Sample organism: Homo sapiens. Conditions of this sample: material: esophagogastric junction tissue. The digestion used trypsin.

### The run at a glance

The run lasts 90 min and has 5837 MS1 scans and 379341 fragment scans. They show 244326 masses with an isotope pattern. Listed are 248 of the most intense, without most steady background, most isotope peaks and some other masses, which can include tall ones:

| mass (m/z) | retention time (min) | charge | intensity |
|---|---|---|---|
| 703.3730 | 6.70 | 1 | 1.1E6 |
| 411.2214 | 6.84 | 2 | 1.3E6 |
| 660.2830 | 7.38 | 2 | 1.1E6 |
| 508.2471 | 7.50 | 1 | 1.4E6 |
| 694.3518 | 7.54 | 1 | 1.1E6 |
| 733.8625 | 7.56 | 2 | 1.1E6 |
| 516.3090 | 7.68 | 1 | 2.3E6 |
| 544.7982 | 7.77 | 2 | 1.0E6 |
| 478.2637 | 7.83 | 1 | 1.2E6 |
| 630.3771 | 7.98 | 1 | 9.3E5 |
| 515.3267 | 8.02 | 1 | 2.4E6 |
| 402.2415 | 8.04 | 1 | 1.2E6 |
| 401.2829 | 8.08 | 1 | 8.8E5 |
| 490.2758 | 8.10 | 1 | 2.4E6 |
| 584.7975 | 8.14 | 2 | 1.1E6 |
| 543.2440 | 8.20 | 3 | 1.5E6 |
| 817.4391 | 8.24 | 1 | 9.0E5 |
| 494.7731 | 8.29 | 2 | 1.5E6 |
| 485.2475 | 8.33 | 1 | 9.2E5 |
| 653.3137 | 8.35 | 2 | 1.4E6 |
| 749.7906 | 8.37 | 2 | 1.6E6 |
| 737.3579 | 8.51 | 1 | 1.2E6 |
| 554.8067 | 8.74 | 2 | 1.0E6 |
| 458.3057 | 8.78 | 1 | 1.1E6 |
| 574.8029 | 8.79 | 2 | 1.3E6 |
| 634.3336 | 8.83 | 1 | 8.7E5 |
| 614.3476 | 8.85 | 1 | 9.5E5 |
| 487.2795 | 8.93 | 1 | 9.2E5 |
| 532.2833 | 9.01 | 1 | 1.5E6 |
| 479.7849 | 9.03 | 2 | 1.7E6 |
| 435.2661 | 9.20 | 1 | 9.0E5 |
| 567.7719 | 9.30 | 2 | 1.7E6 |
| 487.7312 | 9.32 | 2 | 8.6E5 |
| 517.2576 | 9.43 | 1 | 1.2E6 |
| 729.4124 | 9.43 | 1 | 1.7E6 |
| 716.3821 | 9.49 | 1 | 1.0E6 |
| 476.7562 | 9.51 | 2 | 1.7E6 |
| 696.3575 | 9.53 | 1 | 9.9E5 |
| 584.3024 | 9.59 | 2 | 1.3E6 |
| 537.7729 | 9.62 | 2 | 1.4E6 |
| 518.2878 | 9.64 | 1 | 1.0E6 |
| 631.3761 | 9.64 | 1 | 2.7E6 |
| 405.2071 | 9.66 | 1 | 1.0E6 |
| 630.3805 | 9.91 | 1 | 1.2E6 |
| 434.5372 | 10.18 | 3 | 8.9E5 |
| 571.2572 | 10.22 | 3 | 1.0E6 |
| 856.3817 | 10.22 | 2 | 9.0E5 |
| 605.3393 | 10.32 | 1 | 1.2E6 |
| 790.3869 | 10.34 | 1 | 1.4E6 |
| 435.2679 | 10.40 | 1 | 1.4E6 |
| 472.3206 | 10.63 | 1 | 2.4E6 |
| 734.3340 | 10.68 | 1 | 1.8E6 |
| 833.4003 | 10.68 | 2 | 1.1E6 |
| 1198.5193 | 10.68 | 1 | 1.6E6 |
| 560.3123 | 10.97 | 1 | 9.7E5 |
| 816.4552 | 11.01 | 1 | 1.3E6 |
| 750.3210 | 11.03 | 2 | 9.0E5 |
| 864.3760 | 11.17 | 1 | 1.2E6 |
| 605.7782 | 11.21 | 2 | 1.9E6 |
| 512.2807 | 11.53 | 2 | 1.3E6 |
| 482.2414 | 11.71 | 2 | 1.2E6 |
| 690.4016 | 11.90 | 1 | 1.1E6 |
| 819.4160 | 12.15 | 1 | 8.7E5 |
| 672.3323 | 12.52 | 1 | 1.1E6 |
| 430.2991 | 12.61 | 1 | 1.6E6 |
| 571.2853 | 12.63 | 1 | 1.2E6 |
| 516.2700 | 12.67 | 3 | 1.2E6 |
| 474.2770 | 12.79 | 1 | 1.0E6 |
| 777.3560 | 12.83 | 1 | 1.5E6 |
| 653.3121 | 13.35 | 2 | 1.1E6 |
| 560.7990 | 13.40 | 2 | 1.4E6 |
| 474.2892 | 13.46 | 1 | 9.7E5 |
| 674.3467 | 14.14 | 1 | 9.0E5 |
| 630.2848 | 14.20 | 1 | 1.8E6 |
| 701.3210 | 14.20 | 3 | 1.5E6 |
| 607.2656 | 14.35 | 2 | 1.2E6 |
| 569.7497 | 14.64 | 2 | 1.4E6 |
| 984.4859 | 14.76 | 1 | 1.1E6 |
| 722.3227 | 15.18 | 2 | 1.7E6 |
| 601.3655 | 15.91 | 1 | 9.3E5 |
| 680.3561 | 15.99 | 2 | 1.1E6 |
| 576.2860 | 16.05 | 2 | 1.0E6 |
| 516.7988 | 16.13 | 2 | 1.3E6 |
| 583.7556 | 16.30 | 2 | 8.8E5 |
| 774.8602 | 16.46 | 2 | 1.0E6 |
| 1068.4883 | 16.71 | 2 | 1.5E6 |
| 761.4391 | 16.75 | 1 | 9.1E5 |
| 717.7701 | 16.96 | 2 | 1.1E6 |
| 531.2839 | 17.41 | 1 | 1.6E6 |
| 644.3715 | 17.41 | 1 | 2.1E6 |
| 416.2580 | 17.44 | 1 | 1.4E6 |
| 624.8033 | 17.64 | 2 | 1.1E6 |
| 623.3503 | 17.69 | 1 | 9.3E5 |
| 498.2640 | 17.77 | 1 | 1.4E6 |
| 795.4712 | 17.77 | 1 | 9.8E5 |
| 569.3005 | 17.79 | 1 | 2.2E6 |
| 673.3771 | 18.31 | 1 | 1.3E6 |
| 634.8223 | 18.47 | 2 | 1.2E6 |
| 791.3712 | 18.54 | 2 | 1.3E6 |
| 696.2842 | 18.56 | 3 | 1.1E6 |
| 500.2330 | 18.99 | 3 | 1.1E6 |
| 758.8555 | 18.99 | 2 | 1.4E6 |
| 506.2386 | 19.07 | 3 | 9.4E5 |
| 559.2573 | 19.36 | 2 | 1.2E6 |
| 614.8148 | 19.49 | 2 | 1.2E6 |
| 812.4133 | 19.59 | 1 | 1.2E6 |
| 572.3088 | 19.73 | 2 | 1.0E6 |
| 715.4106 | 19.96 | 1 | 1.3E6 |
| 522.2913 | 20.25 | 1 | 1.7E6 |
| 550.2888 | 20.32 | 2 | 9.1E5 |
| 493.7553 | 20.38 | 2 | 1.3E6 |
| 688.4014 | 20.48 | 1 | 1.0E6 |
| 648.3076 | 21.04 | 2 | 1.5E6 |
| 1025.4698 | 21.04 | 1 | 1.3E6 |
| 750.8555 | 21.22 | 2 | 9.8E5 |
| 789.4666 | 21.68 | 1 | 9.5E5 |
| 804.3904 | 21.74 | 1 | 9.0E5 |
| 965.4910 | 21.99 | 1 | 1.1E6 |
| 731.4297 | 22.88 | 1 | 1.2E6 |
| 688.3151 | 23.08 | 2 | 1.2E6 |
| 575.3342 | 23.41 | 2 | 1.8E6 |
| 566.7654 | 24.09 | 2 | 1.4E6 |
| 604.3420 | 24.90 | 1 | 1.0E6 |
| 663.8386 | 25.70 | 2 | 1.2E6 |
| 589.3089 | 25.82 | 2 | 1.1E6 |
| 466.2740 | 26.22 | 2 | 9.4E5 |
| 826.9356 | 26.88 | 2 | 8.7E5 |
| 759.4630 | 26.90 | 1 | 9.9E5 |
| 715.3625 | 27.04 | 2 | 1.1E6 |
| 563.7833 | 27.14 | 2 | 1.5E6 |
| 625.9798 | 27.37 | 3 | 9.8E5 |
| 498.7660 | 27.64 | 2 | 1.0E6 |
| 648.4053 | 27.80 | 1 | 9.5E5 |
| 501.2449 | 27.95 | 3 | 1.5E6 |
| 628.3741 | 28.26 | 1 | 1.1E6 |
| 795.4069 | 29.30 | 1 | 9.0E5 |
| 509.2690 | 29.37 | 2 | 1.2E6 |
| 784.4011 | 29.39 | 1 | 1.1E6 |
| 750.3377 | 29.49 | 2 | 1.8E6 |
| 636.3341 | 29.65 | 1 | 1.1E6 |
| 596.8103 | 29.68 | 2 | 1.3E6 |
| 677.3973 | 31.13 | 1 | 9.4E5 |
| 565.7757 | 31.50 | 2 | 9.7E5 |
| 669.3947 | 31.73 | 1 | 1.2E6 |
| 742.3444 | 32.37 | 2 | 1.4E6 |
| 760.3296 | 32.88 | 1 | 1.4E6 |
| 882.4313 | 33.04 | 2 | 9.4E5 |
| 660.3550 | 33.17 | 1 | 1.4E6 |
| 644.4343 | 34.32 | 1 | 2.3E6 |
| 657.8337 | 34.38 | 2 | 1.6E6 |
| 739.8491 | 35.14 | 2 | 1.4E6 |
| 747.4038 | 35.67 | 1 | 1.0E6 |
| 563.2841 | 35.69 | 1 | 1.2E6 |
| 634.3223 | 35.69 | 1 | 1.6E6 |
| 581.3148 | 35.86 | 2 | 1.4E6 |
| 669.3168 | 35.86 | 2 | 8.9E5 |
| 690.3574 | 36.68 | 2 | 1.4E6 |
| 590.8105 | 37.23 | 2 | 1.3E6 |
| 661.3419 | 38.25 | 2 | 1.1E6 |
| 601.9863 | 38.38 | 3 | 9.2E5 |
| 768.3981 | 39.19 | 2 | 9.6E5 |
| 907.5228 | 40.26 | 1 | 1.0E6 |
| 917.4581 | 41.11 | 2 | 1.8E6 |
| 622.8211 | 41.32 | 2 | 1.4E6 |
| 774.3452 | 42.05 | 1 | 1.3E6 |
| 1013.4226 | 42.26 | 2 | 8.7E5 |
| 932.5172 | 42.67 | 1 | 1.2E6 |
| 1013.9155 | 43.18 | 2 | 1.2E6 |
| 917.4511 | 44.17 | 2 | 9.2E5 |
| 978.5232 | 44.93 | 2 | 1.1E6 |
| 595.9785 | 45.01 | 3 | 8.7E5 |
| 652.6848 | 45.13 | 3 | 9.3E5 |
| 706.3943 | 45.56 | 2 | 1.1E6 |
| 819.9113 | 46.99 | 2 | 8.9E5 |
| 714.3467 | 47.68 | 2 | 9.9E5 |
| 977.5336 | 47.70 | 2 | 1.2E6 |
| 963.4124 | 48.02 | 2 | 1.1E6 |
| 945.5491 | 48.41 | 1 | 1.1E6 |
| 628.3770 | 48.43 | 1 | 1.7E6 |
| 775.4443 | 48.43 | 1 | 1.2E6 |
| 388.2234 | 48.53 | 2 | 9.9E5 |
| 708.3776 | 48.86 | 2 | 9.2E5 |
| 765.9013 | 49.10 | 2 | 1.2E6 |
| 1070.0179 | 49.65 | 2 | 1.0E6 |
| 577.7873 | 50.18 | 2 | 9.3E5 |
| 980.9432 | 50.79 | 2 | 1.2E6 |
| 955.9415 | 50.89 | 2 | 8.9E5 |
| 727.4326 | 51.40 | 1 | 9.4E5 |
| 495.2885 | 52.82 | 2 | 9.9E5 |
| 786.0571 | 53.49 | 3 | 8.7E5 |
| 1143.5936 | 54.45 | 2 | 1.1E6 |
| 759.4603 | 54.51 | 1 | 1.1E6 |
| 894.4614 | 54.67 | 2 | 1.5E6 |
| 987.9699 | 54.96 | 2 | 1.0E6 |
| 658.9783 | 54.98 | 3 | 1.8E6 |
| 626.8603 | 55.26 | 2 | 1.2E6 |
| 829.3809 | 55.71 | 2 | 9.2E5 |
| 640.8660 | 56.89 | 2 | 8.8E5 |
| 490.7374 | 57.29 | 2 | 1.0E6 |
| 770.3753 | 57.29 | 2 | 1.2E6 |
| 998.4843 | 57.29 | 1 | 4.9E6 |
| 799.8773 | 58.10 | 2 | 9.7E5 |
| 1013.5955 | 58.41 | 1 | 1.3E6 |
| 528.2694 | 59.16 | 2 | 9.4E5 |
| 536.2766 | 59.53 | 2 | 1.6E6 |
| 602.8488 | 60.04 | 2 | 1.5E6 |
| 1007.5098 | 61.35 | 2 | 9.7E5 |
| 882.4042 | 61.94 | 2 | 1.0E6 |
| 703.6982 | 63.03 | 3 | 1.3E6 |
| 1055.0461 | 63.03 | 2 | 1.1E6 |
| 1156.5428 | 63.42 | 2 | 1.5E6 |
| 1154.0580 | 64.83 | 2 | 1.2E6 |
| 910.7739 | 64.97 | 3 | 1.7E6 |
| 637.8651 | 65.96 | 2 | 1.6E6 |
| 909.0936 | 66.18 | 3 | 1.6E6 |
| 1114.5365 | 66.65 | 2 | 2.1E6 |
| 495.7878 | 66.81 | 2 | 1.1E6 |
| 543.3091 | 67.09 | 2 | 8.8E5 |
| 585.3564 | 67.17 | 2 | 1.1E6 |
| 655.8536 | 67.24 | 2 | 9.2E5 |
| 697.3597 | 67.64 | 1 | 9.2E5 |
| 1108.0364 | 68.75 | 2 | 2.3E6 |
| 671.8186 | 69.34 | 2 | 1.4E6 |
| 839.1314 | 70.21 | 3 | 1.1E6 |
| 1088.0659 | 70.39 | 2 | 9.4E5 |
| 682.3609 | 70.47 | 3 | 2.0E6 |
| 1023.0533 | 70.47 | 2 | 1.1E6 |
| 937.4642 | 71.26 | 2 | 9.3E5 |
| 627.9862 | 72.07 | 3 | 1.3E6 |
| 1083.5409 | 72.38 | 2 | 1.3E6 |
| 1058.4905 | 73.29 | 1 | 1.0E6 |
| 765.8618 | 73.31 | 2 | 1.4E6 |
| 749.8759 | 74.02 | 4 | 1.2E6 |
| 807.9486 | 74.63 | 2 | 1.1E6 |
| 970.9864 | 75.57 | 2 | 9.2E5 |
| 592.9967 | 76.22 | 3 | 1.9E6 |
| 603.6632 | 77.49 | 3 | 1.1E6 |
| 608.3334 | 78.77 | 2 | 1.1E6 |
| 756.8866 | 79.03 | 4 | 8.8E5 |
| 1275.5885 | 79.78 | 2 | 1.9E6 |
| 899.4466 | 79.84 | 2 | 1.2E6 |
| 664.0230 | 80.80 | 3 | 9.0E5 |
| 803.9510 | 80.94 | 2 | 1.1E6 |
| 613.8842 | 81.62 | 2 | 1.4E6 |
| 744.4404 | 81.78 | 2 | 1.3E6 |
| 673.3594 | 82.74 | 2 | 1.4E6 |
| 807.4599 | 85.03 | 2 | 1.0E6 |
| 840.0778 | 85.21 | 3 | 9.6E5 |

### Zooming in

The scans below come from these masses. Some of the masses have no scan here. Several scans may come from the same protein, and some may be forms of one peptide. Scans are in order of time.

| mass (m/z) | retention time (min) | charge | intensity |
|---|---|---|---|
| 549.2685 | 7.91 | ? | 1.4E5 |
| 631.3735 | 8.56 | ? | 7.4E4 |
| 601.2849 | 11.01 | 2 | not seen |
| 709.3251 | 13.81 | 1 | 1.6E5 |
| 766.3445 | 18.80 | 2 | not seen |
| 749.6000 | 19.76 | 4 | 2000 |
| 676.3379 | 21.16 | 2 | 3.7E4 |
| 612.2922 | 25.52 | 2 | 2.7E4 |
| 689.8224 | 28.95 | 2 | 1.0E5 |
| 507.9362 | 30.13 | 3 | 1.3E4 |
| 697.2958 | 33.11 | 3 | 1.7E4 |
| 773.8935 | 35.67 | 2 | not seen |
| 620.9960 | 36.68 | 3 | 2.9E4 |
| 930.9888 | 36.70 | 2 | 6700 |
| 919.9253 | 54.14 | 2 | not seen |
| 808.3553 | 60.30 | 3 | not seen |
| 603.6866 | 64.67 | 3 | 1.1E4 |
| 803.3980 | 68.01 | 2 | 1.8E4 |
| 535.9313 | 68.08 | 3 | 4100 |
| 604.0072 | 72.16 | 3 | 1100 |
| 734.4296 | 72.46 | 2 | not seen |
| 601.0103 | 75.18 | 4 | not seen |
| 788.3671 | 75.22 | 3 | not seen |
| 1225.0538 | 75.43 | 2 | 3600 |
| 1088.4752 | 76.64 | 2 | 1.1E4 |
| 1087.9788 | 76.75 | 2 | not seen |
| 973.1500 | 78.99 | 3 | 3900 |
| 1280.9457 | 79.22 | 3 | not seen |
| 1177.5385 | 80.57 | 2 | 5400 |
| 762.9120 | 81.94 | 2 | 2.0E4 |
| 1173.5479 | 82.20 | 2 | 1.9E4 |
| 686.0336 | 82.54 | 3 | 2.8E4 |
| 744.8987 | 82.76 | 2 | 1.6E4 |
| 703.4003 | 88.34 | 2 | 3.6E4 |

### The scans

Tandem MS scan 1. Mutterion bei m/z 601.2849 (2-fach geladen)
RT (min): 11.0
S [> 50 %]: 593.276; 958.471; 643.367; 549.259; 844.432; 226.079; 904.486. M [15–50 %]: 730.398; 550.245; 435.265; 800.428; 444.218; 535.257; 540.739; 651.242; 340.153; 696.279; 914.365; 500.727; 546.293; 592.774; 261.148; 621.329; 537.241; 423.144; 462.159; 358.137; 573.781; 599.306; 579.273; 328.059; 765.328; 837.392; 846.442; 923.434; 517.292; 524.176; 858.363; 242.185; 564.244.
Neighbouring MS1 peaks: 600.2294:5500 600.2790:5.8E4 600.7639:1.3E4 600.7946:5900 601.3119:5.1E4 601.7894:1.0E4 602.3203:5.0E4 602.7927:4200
Proposed sequence: NENNSHAFIR [secure, 99%]
From: Sister chromatid cohesion protein PDS5 homolog B (PDS5B, Q9NTI5)
Peak assignments:
226.079  b2-H2O
358.137  b3
435.265  y3
535.257  y9-H2O^2
592.774  precursor-NH3^2
643.367  y5
696.279  b6
730.398  y6
844.432  y7
914.365  b8
958.471  y8

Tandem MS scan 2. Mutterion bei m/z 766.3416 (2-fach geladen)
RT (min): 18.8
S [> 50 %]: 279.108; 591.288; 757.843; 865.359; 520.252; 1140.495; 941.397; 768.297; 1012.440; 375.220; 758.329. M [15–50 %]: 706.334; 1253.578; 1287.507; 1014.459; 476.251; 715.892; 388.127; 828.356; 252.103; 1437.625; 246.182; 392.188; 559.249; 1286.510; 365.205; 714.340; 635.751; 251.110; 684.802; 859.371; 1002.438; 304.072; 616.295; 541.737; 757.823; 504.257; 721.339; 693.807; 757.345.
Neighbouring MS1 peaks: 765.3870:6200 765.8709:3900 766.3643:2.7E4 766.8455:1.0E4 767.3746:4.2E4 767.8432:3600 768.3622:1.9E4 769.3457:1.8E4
Proposed sequence: unassigned

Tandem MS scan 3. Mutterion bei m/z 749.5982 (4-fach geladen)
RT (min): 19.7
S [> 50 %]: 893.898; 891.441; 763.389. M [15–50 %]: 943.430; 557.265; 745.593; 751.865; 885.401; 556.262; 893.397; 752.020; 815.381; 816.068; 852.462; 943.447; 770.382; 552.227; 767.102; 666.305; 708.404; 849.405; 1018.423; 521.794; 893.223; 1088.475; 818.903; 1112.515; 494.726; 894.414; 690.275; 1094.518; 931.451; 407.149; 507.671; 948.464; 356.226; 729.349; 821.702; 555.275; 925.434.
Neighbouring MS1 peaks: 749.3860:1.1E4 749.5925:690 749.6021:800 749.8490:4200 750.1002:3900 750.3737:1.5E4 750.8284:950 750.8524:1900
Proposed sequence: N[+0.9840]SSYVHGGVDASGKPQEAVYGQNDIHHK [favoured, 75%]
From: Ras GTPase-activating protein-binding protein 2 (G3BP2, Q9UN86), if the peptide is right
Peak assignments:
552.227  b5
556.262  y9^2
729.349  b15^2
763.389  y6
815.381  y23^3
891.441  y7
893.397  b18^2
931.451  y8-NH3
948.464  y8
1088.475  b11
1094.518  y9-NH3

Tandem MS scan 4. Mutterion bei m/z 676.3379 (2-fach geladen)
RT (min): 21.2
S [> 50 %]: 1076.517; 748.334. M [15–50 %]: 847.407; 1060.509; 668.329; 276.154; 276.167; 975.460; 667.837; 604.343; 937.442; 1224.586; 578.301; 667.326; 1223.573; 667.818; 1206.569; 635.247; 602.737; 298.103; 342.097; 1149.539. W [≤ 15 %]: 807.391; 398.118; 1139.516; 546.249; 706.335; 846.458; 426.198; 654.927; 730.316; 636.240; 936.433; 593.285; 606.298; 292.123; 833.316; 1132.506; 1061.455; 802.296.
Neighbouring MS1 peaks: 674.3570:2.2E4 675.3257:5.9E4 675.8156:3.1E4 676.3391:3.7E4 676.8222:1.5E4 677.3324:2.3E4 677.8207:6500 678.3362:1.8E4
Proposed sequence: KFTQVLEDDEK [secure, 99%]
From: Sister chromatid cohesion protein PDS5 homolog B (PDS5B, Q9NTI5)
Peak assignments:
276.154  y2
276.167  b2
604.343  b5
635.247  y5
667.326  precursor-H2O^2
667.818  precursor-NH3^2
730.316  y6-H2O
748.334  y6
846.458  b7
847.407  y7
975.460  y8
1076.517  b9
1223.573  y10
1224.586  y10 13C

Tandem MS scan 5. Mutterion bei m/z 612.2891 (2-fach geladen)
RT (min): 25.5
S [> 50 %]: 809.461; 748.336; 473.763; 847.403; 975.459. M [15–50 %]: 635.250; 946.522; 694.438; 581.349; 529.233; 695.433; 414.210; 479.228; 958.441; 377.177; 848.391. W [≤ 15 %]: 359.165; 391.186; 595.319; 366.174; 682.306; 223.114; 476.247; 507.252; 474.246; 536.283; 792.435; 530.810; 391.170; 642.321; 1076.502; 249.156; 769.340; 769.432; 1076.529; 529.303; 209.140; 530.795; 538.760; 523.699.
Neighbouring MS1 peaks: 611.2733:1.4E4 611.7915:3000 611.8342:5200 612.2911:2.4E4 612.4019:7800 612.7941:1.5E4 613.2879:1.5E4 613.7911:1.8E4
Against scan 4, the neutral mass is about 128.10 Da lighter. Recurring here: scan 4's y5, y6, y7 and y8. Shifted by that mass: scan 4's b5 to 476.247 (b4 here).
Proposed sequence: FTQVLEDDEK [secure, 99%]
From: Sister chromatid cohesion protein PDS5 homolog B (PDS5B, Q9NTI5)
Peak assignments:
359.165  b3-H2O
377.177  b3
391.186  y3
476.247  b4
479.228  y8-H2O^2
538.760  y9^2
635.250  y5
748.336  y6
847.403  y7
958.441  y8-NH3
975.459  y8
1076.502  y9
Probable co-eluting peptide: YLHDLGIVHR, charge 2, m/z 611.83; its peaks: b3 414.210, y5 581.349, b5 642.321, y6 694.438, y7 809.461, y8 946.522

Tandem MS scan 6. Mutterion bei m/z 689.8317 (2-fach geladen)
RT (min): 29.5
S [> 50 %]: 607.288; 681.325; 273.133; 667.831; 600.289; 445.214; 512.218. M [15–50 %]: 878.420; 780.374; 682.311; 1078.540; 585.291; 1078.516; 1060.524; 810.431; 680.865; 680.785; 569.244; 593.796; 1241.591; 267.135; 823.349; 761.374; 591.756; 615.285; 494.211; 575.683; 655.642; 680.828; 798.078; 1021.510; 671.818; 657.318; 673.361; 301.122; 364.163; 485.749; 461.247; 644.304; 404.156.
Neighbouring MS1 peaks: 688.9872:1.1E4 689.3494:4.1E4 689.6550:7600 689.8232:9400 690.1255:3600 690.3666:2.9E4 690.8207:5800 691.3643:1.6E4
Proposed sequence: HYGNKPIGMGGTF [secure, 99%]
From: Ester hydrolase C11orf54 (C11orf54, Q9H0W9)
Peak assignments:
267.135  y2
273.133  a2
494.211  y5-H2O
512.218  y5
569.244  y6
600.289  b5
607.288  b12^2
680.828  precursor-H2O^2
681.325  precursor-NH3^2
682.311  y7
761.374  y8-H2O
810.431  b7
1021.510  y10
1060.524  y11-H2O
1078.540  y11
1241.591  y12

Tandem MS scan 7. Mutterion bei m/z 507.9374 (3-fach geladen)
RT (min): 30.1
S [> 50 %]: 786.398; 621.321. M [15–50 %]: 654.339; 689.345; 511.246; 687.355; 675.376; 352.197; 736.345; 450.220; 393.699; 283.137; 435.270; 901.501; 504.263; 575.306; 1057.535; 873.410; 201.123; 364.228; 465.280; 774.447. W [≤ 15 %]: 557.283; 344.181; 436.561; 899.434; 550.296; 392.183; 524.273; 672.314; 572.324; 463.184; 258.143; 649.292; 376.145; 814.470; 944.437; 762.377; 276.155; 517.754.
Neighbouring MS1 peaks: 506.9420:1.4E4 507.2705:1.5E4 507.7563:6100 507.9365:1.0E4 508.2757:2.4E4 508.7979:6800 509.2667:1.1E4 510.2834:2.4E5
Proposed sequence: TIHLLAHDPDYVK [secure, 99%]
From: Sister chromatid cohesion protein PDS5 homolog B (PDS5B, Q9NTI5)
Peak assignments:
352.197  b3
435.270  HLLA internal
436.561  y11^3
465.280  b4
524.273  y4
557.283  b10^2
621.321  y5
654.339  y11^2
736.345  y6
873.410  y7
901.501  b8
944.437  y8
1057.535  y9

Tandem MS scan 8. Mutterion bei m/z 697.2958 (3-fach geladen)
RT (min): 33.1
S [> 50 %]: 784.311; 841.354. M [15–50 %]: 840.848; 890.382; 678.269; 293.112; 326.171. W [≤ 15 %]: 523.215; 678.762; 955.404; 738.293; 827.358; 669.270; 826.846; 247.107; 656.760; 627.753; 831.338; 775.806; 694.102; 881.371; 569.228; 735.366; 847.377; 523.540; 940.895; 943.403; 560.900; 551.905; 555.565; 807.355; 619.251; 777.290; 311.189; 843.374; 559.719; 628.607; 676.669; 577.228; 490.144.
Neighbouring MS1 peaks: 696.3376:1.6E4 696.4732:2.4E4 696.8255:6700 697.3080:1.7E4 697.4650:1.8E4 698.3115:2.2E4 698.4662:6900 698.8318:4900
Proposed sequence: HGEGGHYHYDTTPDIVEY [probable, 90%]
From: Ester hydrolase C11orf54 (C11orf54, Q9H0W9)
Peak assignments:
293.112  y2-H2O
326.171  PDI internal
577.228  b10^2
627.753  b11^2
669.270  b12-H2O^2
678.269  b12^2
735.366  y6
738.293  b7
784.311  b14^2
840.848  b15^2
841.354  b15^2 13C
881.371  b16-H2O^2
890.382  b16^2

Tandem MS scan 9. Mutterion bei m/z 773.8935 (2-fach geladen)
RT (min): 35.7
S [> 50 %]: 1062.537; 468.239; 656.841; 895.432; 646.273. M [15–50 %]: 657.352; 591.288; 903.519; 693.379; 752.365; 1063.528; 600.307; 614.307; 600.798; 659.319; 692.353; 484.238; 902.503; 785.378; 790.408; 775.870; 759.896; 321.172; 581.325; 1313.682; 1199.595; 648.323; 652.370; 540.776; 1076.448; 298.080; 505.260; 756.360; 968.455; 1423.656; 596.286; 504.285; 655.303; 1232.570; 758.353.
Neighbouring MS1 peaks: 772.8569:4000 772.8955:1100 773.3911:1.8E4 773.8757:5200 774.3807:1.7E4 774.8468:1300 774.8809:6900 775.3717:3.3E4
Proposed sequence: YAIHC[+57.0215]IHAIFSSK [secure, 99%]
From: Sister chromatid cohesion protein PDS5 homolog B (PDS5B, Q9NTI5)
Peak assignments:
321.172  y3
468.239  y4
581.325  y5
591.288  y10-H2O^2
600.307  y10^2
648.323  b11-H2O^2
652.370  y6
656.841  y11^2
692.353  y12^2
758.353  b6
895.432  b7
902.503  y8
1062.537  y9
1199.595  y10

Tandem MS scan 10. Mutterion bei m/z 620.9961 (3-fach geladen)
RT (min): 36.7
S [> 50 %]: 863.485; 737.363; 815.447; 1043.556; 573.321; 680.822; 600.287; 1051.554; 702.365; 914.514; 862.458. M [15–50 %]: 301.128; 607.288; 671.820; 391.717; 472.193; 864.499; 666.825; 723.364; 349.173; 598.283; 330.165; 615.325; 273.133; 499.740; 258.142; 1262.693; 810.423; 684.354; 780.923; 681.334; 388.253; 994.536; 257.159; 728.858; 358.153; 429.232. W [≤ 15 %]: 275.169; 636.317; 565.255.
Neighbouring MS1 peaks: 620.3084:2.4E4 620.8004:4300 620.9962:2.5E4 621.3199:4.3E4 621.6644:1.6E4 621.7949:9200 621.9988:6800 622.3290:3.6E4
Relative to scan 6, the neutral mass is about 482.32 Da heavier. Recurring here: that scan's b5, b7 and b12^2. Shifted by that mass: scan 6's y5 to 994.536 (y9 here), y6 to 1051.554 (y10 here).
Proposed sequence: HYGNKPIGMGGTFIIQK [secure, 99%]
From: Ester hydrolase C11orf54 (C11orf54, Q9H0W9)
Peak assignments:
257.159  y2-H2O
258.142  y2-NH3
273.133  a2
275.169  y2
301.128  b2
349.173  b6^2
358.153  b3
388.253  y3
472.193  b4
499.740  b9^2
598.283  b12-H2O^2
600.287  b5
607.288  b12^2
615.325  precursor-NH3^3
671.820  b13-H2O^2
680.822  b13^2
728.858  b14-NH3^2
737.363  b14^2
780.923  y15^2
810.423  b7
862.458  y16^2
863.485  y8
994.536  y9
1051.554  y10

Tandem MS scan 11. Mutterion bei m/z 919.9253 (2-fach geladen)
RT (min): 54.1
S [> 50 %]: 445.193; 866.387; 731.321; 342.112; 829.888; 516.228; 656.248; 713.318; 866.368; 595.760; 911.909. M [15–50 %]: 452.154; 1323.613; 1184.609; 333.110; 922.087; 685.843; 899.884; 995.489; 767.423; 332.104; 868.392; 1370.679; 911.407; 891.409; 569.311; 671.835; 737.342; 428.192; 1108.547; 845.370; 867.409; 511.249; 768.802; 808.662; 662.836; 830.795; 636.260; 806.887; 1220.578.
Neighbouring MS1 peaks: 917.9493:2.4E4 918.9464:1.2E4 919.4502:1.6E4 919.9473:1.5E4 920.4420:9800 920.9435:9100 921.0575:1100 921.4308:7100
Proposed sequence: DSELASQNKPLWQC[+57.0215]Y [secure, 99%]
From: Sister chromatid cohesion protein PDS5 homolog B (PDS5B, Q9NTI5)
Peak assignments:
332.104  b3
342.112  y2
445.193  b4
516.228  b5
656.248  y4
713.318  b7-H2O
731.321  b7
845.370  b8
866.387  y6
911.407  precursor-NH3^2
911.909  precursor-NH3^2 13C
1323.613  y10

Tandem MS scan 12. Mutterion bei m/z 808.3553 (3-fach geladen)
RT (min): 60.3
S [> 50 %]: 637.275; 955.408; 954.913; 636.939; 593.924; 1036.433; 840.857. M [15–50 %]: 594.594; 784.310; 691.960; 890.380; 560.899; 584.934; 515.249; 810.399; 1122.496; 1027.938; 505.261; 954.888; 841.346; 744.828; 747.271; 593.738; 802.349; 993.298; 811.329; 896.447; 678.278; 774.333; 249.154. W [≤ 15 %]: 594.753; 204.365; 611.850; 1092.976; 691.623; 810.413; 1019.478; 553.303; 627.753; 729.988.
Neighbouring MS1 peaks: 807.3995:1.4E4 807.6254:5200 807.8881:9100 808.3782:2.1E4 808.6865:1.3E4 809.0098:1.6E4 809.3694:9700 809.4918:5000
Compared with scan 8, the neutral mass is about 333.18 Da heavier. Recurring here: scan 8's b11^2, b12^2, b14^2, b15^2 and b16^2.
Proposed sequence: HGEGGHYHYDTTPDIVEYLGY [probable, 90%]
From: Ester hydrolase C11orf54 (C11orf54, Q9H0W9)
Peak assignments:
505.261  IVEY internal
515.249  y4
627.753  b11^2
678.278  b12^2
784.310  b14^2
802.349  precursor-H2O^3
840.857  b15^2
890.380  b16^2
954.913  b17^2
955.408  b17^2 13C
1036.433  b18^2
1092.976  b19^2

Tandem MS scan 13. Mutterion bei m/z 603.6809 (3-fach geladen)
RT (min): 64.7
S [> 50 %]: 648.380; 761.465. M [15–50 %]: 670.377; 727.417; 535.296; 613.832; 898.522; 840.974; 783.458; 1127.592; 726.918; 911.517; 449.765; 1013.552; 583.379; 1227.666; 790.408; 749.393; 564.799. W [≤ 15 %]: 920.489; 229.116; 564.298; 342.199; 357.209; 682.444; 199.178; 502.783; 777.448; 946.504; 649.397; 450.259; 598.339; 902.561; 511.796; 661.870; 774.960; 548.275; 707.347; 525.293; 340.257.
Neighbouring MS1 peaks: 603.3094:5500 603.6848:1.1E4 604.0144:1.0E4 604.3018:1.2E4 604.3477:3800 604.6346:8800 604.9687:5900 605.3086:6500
Proposed sequence: KDILLVNDHLLNFVR [secure, 99%]
From: Sister chromatid cohesion protein PDS5 homolog B (PDS5B, Q9NTI5)
Peak assignments:
229.116  DI internal
340.257  ILL internal
342.199  DIL internal
357.209  b3
449.765  y7^2
535.296  y4
564.298  y9^2
564.799  y9^2 13C
583.379  b5
613.832  y10^2
648.380  y5
670.377  y11^2
682.444  b6
726.918  y12^2
727.417  y12^2 13C
761.465  y6
783.458  y13^2
840.974  y14^2
898.522  y7
911.517  b8
1013.552  y8
1127.592  y9

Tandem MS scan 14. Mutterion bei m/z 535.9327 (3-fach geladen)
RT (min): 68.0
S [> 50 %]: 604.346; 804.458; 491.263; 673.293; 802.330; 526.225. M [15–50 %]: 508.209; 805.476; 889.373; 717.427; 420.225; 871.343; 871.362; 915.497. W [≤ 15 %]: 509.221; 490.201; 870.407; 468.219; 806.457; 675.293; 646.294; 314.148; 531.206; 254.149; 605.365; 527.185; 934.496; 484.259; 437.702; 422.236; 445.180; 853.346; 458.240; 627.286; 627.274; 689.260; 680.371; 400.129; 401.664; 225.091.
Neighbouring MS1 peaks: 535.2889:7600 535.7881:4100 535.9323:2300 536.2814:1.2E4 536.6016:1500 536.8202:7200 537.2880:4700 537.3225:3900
Proposed sequence: HSAETFESLLAC[+57.0215]LK [secure, 99%]
From: Sister chromatid cohesion protein PDS5 homolog B (PDS5B, Q9NTI5)
Peak assignments:
401.664  b7^2
420.225  y3
445.180  b8^2
458.240  LLAC[+57.0215] internal
491.263  y4
508.209  b5-H2O
526.225  b5
604.346  y5
673.293  b6
717.427  y6
802.330  b7
804.458  y7
871.362  b8-H2O
889.373  b8
915.497  y8-H2O

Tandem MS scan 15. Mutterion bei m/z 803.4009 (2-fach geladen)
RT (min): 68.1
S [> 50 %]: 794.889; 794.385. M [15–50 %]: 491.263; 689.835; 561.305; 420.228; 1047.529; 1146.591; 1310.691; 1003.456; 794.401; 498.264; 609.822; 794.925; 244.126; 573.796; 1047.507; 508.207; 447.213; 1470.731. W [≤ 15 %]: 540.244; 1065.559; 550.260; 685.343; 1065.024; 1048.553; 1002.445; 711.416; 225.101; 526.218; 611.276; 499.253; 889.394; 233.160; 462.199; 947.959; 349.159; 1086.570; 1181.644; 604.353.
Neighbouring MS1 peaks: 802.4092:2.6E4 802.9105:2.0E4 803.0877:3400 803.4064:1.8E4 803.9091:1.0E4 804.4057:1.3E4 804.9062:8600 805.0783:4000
The same neutral mass as scan 14, in a different charge state and at about the same time. The peaks in common include that scan's b5, y3, y4 and y5.
Proposed sequence: HSAETFESLLAC[+57.0215]LK [secure, 99%]
From: Sister chromatid cohesion protein PDS5 homolog B (PDS5B, Q9NTI5)
Peak assignments:
225.101  b2
420.228  y3
491.263  y4
508.207  b5-H2O
526.218  b5
604.353  y5
794.401  precursor-H2O^2
794.889  precursor-NH3^2
1002.445  b9
1181.644  y10
1310.691  y11

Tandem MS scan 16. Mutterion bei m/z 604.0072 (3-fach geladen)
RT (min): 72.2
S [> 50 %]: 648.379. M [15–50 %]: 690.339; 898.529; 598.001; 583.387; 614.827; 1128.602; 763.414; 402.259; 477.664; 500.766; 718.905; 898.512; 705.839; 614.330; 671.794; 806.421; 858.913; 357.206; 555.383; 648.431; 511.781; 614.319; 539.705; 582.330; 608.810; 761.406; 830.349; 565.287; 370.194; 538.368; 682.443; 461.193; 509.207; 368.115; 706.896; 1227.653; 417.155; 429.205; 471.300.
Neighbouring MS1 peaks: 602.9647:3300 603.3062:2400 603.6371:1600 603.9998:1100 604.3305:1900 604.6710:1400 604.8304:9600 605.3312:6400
Proposed sequence: no confident match

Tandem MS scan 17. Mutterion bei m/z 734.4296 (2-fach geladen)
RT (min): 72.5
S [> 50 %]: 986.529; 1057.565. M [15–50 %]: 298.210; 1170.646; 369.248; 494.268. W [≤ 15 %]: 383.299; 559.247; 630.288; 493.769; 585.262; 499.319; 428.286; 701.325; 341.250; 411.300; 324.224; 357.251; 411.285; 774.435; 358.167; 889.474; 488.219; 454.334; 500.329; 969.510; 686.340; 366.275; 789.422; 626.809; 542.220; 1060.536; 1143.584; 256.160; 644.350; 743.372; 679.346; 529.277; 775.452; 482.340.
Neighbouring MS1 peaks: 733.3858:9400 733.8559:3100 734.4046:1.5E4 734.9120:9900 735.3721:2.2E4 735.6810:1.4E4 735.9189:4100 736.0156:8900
Proposed sequence: IALLAPDQFAAPLK [secure, 99%]
From: Sister chromatid cohesion protein PDS5 homolog B (PDS5B, Q9NTI5)
Peak assignments:
298.210  b3
357.251  y3
369.248  ALLA internal
383.299  a4
411.300  b4
428.286  y4
482.340  b5
493.769  y9^2
499.319  y5
559.247  PDQFA internal
630.288  PDQFAA internal
889.474  y8
969.510  y9-NH3
986.529  y9
1057.565  y10
1170.646  y11

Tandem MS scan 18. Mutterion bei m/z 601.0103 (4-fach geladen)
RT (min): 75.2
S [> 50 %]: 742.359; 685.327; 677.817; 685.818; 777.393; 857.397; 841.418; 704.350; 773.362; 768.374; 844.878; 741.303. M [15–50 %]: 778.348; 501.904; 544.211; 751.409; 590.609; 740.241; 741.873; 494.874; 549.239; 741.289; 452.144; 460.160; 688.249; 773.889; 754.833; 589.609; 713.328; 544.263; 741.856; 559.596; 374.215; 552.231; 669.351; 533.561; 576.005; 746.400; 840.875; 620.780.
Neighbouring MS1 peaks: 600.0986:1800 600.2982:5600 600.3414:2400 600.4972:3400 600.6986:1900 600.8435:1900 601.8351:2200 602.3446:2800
Proposed sequence: none found

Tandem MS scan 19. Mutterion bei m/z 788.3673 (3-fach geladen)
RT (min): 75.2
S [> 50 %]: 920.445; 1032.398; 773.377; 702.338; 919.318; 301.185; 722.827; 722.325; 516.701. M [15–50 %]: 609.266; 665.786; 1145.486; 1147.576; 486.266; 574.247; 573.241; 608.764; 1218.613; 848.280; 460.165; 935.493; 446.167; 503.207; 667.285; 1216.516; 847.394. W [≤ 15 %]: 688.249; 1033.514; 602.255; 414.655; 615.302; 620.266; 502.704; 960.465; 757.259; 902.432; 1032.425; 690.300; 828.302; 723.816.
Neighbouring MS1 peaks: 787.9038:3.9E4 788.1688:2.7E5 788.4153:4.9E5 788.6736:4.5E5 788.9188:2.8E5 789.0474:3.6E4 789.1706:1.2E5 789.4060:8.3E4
Proposed sequence: C[+57.0215]HDFQC[+57.0215]ALLANLFASEGQPGK [secure, 99%]
From: Ester hydrolase C11orf54 (C11orf54, Q9H0W9)
Peak assignments:
301.185  y3
460.165  b7^2
486.266  y5
516.701  b8^2
573.241  b9^2
608.764  b10^2
609.266  b10^2 13C
615.302  y6
665.786  b11^2
688.249  b5
702.338  y7
722.325  b12^2
722.827  b12^2 13C
773.377  y8
848.280  b6
902.432  y9-H2O
919.318  b7
920.445  y9
1032.398  b8
1033.514  y10
1145.486  b9
1147.576  y11
1216.516  b10
1218.613  y12

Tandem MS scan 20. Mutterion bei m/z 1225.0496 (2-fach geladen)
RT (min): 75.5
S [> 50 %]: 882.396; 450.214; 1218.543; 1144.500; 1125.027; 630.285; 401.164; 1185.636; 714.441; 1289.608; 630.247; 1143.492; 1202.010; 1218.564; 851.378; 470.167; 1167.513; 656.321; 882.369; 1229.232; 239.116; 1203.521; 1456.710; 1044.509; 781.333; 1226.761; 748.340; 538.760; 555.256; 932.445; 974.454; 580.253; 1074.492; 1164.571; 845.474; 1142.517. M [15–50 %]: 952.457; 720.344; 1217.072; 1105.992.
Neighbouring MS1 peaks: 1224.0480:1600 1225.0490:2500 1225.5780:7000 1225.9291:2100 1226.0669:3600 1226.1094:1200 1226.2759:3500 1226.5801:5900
Proposed sequence: GNTC[+57.0215]LENGSFLLNFTGC[+57.0215]AVC[+57.0215]SK [uncertain, 60%]
From: Protein Churchill (CHURC1, Q8WUH1), if the peptide is right
Peak assignments:
781.333  y7
882.369  y8
1143.492  y10
1144.500  y10 13C
1289.608  b12-NH3

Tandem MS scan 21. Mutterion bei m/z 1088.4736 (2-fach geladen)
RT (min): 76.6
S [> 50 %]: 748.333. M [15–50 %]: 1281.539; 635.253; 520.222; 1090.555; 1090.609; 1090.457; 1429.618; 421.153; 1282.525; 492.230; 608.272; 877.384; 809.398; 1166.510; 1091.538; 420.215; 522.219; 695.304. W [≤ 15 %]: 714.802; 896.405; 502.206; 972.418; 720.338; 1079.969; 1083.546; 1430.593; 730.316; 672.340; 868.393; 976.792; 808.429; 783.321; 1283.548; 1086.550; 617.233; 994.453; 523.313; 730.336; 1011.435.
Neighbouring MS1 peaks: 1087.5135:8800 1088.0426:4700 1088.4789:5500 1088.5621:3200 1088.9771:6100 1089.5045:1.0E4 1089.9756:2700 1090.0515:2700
Proposed sequence: TMGMVDIFN[+0.9840]GDADLSGMTGSR [secure, 98%]
From: Serpin B3 (SERPINB3, P29508)
Peak assignments:
420.215  y4
421.153  b4
492.230  a5
502.206  b5-H2O
520.222  b5
608.272  y6
617.233  b6-H2O
635.253  b6
695.304  y7
714.802  y14^2
720.338  a7
730.336  b7-H2O
748.333  b7
877.384  b8-H2O
972.418  y19^2
994.453  y10
1079.969  precursor-NH3^2
1166.510  y12
1281.539  y13

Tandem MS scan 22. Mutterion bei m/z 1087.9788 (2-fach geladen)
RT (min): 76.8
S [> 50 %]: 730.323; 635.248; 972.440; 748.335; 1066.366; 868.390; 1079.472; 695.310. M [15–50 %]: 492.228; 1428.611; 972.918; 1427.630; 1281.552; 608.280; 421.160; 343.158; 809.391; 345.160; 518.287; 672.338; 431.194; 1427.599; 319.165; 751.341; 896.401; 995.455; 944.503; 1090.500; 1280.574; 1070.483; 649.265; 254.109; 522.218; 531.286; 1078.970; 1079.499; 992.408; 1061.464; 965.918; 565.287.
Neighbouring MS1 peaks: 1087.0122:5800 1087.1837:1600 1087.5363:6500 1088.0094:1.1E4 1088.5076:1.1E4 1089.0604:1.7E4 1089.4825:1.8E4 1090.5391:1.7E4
Relative to scan 21, the neutral mass is about 0.99 Da lighter. The peaks in common include scan 21's b4, b6, b7, y6 and y7. Shifted by that mass: that scan's y13 to 1280.574.
Proposed sequence: TMGMVDIFNGDADLSGMTGSR [probable, 90%]
From: Serpin B3 (SERPINB3, P29508)
Peak assignments:
421.160  b4
608.280  y6
635.248  b6
695.310  y7
730.323  b7-H2O
748.335  b7
992.408  b9-NH3
1078.970  precursor-H2O^2
1079.472  precursor-NH3^2
1280.574  y13
1427.630  y14

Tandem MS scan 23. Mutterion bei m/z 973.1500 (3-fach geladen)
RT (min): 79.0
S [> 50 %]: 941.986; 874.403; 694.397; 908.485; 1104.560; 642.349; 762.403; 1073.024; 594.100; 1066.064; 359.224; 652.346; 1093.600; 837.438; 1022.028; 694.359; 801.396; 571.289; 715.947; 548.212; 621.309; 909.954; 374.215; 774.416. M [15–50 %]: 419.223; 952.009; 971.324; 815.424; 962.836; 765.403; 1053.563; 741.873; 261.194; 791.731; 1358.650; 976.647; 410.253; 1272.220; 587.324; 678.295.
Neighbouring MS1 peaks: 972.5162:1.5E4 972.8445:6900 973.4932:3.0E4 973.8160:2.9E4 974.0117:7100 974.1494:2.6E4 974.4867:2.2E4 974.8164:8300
Proposed sequence: unidentified

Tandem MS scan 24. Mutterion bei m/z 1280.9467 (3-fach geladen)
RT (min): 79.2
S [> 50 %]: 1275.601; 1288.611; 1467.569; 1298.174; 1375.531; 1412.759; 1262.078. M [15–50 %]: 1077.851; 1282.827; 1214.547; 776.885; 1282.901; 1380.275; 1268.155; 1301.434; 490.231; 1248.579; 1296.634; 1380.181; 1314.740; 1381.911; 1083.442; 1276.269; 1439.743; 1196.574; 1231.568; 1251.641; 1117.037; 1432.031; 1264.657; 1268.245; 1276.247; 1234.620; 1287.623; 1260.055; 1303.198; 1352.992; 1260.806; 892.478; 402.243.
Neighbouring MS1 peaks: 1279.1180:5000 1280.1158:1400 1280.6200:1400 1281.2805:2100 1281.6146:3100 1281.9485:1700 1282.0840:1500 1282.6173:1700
Proposed sequence: LAQEPC[+57.0215]YHEIITLEQYQLC[+57.0215]ALAINDEC[+57.0215]YQVR [uncertain, 60%]
From: Sister chromatid cohesion protein PDS5 homolog B (PDS5B, Q9NTI5), if the peptide is right
Peak assignments:
402.243  y3
1083.442  y8
1287.623  b21^2

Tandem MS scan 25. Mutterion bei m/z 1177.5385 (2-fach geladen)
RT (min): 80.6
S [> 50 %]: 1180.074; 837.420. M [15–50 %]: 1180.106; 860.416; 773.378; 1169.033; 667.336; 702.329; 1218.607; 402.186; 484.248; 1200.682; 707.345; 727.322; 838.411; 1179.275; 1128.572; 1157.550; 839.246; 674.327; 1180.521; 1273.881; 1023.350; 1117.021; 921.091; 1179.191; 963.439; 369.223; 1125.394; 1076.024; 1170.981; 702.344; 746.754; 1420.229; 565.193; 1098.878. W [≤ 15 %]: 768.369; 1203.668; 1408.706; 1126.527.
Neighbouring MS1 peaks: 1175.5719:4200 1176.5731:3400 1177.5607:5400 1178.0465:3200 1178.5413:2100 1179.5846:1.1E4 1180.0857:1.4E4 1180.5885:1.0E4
Proposed sequence: C[+47.9847]HDFQC[+57.0215]ALLANLFASEGQPGK [outside chance, 35%]
From: Ester hydrolase C11orf54 (C11orf54, Q9H0W9), if the peptide is right
Peak assignments:
702.344  y7
773.378  y8
838.411  y16^2
839.246  b6
1023.350  b8
1169.033  precursor-NH3^2
1218.607  y12

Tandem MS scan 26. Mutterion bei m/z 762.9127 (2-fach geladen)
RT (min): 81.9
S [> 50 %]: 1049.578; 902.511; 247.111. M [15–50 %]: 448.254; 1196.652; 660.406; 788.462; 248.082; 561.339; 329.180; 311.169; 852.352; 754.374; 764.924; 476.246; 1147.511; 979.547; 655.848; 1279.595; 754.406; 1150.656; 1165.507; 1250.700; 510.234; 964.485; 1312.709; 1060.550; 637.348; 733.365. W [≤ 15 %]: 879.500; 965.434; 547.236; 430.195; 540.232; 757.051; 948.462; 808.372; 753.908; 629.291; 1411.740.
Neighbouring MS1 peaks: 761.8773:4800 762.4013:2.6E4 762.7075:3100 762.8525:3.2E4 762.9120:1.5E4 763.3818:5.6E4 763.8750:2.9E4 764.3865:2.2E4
Proposed sequence: ITNFFNQVLMLGK [secure, 99%]
From: Sister chromatid cohesion protein PDS5 homolog B (PDS5B, Q9NTI5)
Peak assignments:
311.169  b3-H2O
329.180  b3
448.254  y4
476.246  b4
510.234  TNFF internal
561.339  y5
655.848  y11^2
660.406  y6
753.908  precursor-H2O^2
754.406  precursor-NH3^2
788.462  y7
902.511  y8
964.485  b8
1049.578  y9
1060.550  b9-NH3
1196.652  y10
1411.740  y12

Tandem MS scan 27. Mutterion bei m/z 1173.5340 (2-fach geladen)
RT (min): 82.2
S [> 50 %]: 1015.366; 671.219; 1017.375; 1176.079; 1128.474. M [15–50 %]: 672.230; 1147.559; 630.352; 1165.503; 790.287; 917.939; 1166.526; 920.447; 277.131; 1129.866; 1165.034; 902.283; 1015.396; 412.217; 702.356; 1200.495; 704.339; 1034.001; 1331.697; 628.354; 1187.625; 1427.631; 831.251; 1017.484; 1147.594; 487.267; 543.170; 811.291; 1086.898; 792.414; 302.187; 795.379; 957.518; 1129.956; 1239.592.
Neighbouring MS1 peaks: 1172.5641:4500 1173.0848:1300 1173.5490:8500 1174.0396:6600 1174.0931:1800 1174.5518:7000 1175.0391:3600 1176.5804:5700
Proposed sequence: C[+39.9949]HDFQC[+57.0215]ALLANLFASEGQPGK [outside chance, 35%]
From: Ester hydrolase C11orf54 (C11orf54, Q9H0W9), if the peptide is right
Peak assignments:
412.217  y4-NH3
543.170  b4
671.219  b5
831.251  b6
902.283  b7
920.447  y9
1015.366  b8
1128.474  b9
1147.559  y11
1165.034  precursor-NH3^2
1331.697  y13

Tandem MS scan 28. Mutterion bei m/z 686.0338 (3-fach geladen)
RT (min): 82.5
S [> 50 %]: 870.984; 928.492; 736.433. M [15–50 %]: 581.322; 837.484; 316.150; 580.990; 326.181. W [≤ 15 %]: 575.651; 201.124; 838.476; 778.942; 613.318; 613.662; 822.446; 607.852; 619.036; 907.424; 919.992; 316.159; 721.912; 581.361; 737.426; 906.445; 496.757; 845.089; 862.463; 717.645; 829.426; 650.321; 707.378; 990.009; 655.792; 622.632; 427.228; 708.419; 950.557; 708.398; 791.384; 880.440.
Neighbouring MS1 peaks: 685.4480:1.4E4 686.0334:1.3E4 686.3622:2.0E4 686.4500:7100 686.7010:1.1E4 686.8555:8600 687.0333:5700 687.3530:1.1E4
Proposed sequence: SLDPSNLEHLITPLVTIGH [secure, 99%]
From: Sister chromatid cohesion protein PDS5 homolog B (PDS5B, Q9NTI5)
Peak assignments:
201.124  b2
316.150  b3
326.181  y3
427.228  y4
580.990  y16^3
581.322  y16^3 13C
581.361  PLVTIG internal
721.912  y13^2
736.433  y7
778.942  y14^2
822.446  y15^2
837.484  y8
862.463  y16-NH3^2
870.984  y16^2
919.992  y17-NH3^2
928.492  y17^2
950.557  y9

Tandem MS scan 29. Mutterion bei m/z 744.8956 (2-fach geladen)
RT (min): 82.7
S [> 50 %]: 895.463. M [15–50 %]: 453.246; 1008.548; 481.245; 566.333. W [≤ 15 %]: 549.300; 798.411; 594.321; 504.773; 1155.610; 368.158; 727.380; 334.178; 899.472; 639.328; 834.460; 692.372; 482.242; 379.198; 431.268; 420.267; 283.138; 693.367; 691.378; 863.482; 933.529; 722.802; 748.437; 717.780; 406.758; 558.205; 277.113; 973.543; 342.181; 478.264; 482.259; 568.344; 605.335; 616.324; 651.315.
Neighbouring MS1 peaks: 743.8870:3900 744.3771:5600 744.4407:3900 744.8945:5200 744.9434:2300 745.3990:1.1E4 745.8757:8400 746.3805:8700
Proposed sequence: LGYFLPAEFLYR [probable, 90%]
From: Ester hydrolase C11orf54 (C11orf54, Q9H0W9)
Peak assignments:
334.178  b3
368.158  GYF internal
453.246  a4
481.245  b4
504.773  y8^2
566.333  a5
594.321  b5
691.378  b6
727.380  y5
798.411  y6
895.463  y7
1008.548  y8
1155.610  y9

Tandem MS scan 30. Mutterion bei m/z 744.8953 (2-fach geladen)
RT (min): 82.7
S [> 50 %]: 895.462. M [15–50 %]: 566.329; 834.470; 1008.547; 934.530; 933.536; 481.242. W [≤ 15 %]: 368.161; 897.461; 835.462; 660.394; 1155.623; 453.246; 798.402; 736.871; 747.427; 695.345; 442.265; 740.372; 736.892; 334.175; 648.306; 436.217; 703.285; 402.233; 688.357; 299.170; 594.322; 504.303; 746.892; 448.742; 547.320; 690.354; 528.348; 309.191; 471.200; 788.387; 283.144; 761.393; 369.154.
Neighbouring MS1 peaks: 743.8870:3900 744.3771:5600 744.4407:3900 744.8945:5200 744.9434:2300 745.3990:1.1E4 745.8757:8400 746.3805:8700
Same precursor as scan 29 and at about the same time. Shared peaks include scan 29's b3, b4, b5, y6, y7, y8 and y9.
Proposed sequence: LGYFLPAEFLYR [probable, 90%]
From: Ester hydrolase C11orf54 (C11orf54, Q9H0W9)
Peak assignments:
334.175  b3
368.161  GYF internal
453.246  a4
481.242  b4
566.329  a5
594.322  b5
688.357  y11^2
798.402  y6
895.462  y7
1008.547  y8
1155.623  y9

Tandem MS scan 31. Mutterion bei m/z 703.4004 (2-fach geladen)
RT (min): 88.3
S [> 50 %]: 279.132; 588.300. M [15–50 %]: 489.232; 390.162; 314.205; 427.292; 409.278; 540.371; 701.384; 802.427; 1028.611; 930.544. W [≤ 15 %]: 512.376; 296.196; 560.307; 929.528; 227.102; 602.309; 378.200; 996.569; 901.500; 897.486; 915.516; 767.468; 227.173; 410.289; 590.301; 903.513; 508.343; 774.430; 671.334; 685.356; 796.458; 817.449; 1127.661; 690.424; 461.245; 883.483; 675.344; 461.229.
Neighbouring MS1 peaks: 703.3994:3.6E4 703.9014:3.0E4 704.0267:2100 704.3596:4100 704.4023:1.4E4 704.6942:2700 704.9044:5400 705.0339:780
Proposed sequence: LLSLLPEYVVPY [secure, 99%]
From: Sister chromatid cohesion protein PDS5 homolog B (PDS5B, Q9NTI5) (or a close relative)
Peak assignments:
227.102  PE internal
227.173  b2
279.132  y2
296.196  b3-H2O
314.205  b3
378.200  y3
390.162  PEY internal
409.278  b4-H2O
427.292  b4
489.232  PEYV internal
512.376  a5
540.371  b5
588.300  PEYVV internal
929.528  b8
1127.661  b10

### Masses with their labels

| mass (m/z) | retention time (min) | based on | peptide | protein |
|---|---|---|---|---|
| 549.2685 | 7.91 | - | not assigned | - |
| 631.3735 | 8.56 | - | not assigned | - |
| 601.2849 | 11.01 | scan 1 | NENNSHAFIR | PDS5B |
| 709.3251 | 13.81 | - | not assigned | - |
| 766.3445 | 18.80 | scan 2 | not assigned | - |
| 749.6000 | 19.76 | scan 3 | N[+0.9840]SSYVHGGVDASGKPQEAVYGQNDIHHK (uncertain) | G3BP2, if the peptide is right |
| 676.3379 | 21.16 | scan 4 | KFTQVLEDDEK | PDS5B |
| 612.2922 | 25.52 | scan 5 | FTQVLEDDEK | PDS5B |
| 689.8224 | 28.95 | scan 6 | HYGNKPIGMGGTF | C11orf54 |
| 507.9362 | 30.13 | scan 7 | TIHLLAHDPDYVK | PDS5B |
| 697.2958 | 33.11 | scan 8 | HGEGGHYHYDTTPDIVEY | C11orf54 |
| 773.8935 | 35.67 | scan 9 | YAIHC[+57.0215]IHAIFSSK | PDS5B |
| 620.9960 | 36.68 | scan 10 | HYGNKPIGMGGTFIIQK | C11orf54 |
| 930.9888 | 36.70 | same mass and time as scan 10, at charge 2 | HYGNKPIGMGGTFIIQK | C11orf54 |
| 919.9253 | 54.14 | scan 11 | DSELASQNKPLWQC[+57.0215]Y | PDS5B |
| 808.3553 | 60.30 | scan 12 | HGEGGHYHYDTTPDIVEYLGY | C11orf54 |
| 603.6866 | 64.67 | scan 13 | KDILLVNDHLLNFVR | PDS5B |
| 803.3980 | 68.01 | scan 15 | HSAETFESLLAC[+57.0215]LK | PDS5B |
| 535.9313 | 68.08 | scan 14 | HSAETFESLLAC[+57.0215]LK | PDS5B |
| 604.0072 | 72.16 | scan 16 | not assigned | - |
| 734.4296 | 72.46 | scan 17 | IALLAPDQFAAPLK | PDS5B |
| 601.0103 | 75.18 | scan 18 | not assigned | - |
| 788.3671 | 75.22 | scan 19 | C[+57.0215]HDFQC[+57.0215]ALLANLFASEGQPGK | C11orf54 |
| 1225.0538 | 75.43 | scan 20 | GNTC[+57.0215]LENGSFLLNFTGC[+57.0215]AVC[+57.0215]SK (uncertain) | CHURC1, if the peptide is right |
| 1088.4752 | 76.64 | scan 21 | TMGMVDIFN[+0.9840]GDADLSGMTGSR | SERPINB3 |
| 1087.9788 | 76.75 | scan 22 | TMGMVDIFNGDADLSGMTGSR | SERPINB3 |
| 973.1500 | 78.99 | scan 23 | not assigned | - |
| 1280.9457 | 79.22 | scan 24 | LAQEPC[+57.0215]YHEIITLEQYQLC[+57.0215]ALAINDEC[+57.0215]YQVR (uncertain) | PDS5B, if the peptide is right |
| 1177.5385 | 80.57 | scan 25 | C[+47.9847]HDFQC[+57.0215]ALLANLFASEGQPGK (only a guess) | C11orf54, if the peptide is right |
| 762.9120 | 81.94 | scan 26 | ITNFFNQVLMLGK | PDS5B |
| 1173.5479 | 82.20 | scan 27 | C[+39.9949]HDFQC[+57.0215]ALLANLFASEGQPGK (only a guess) | C11orf54, if the peptide is right |
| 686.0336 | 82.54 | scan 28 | SLDPSNLEHLITPLVTIGH | PDS5B |
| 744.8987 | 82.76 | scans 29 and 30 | LGYFLPAEFLYR | C11orf54 |
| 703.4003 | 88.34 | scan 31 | LLSLLPEYVVPY | PDS5B (or a close relative) |

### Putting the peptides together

- Scans 1, 4, 5, 7, 9, 11, 13, 14, 15, 17, 26, 28 and 31: 12 peptides of Sister chromatid cohesion protein PDS5 homolog B (PDS5B, Q9NTI5). These scans cover residues 233-245, 304-318, 380-394, 548-558, 665-678, 728-740, 754-786, 983-1007 and 1032-1041 of its 1447 residues. 1 of the peptides could also come from a close relative. Scan 24 may belong here too.
- Scans 6, 8, 10, 12, 19, 29 and 30: 6 peptides of Ester hydrolase C11orf54 (C11orf54, Q9H0W9). These scans cover residues 149-169, 195-211 and 273-302 of its 315 residues. Scans 25 and 27 may belong here too.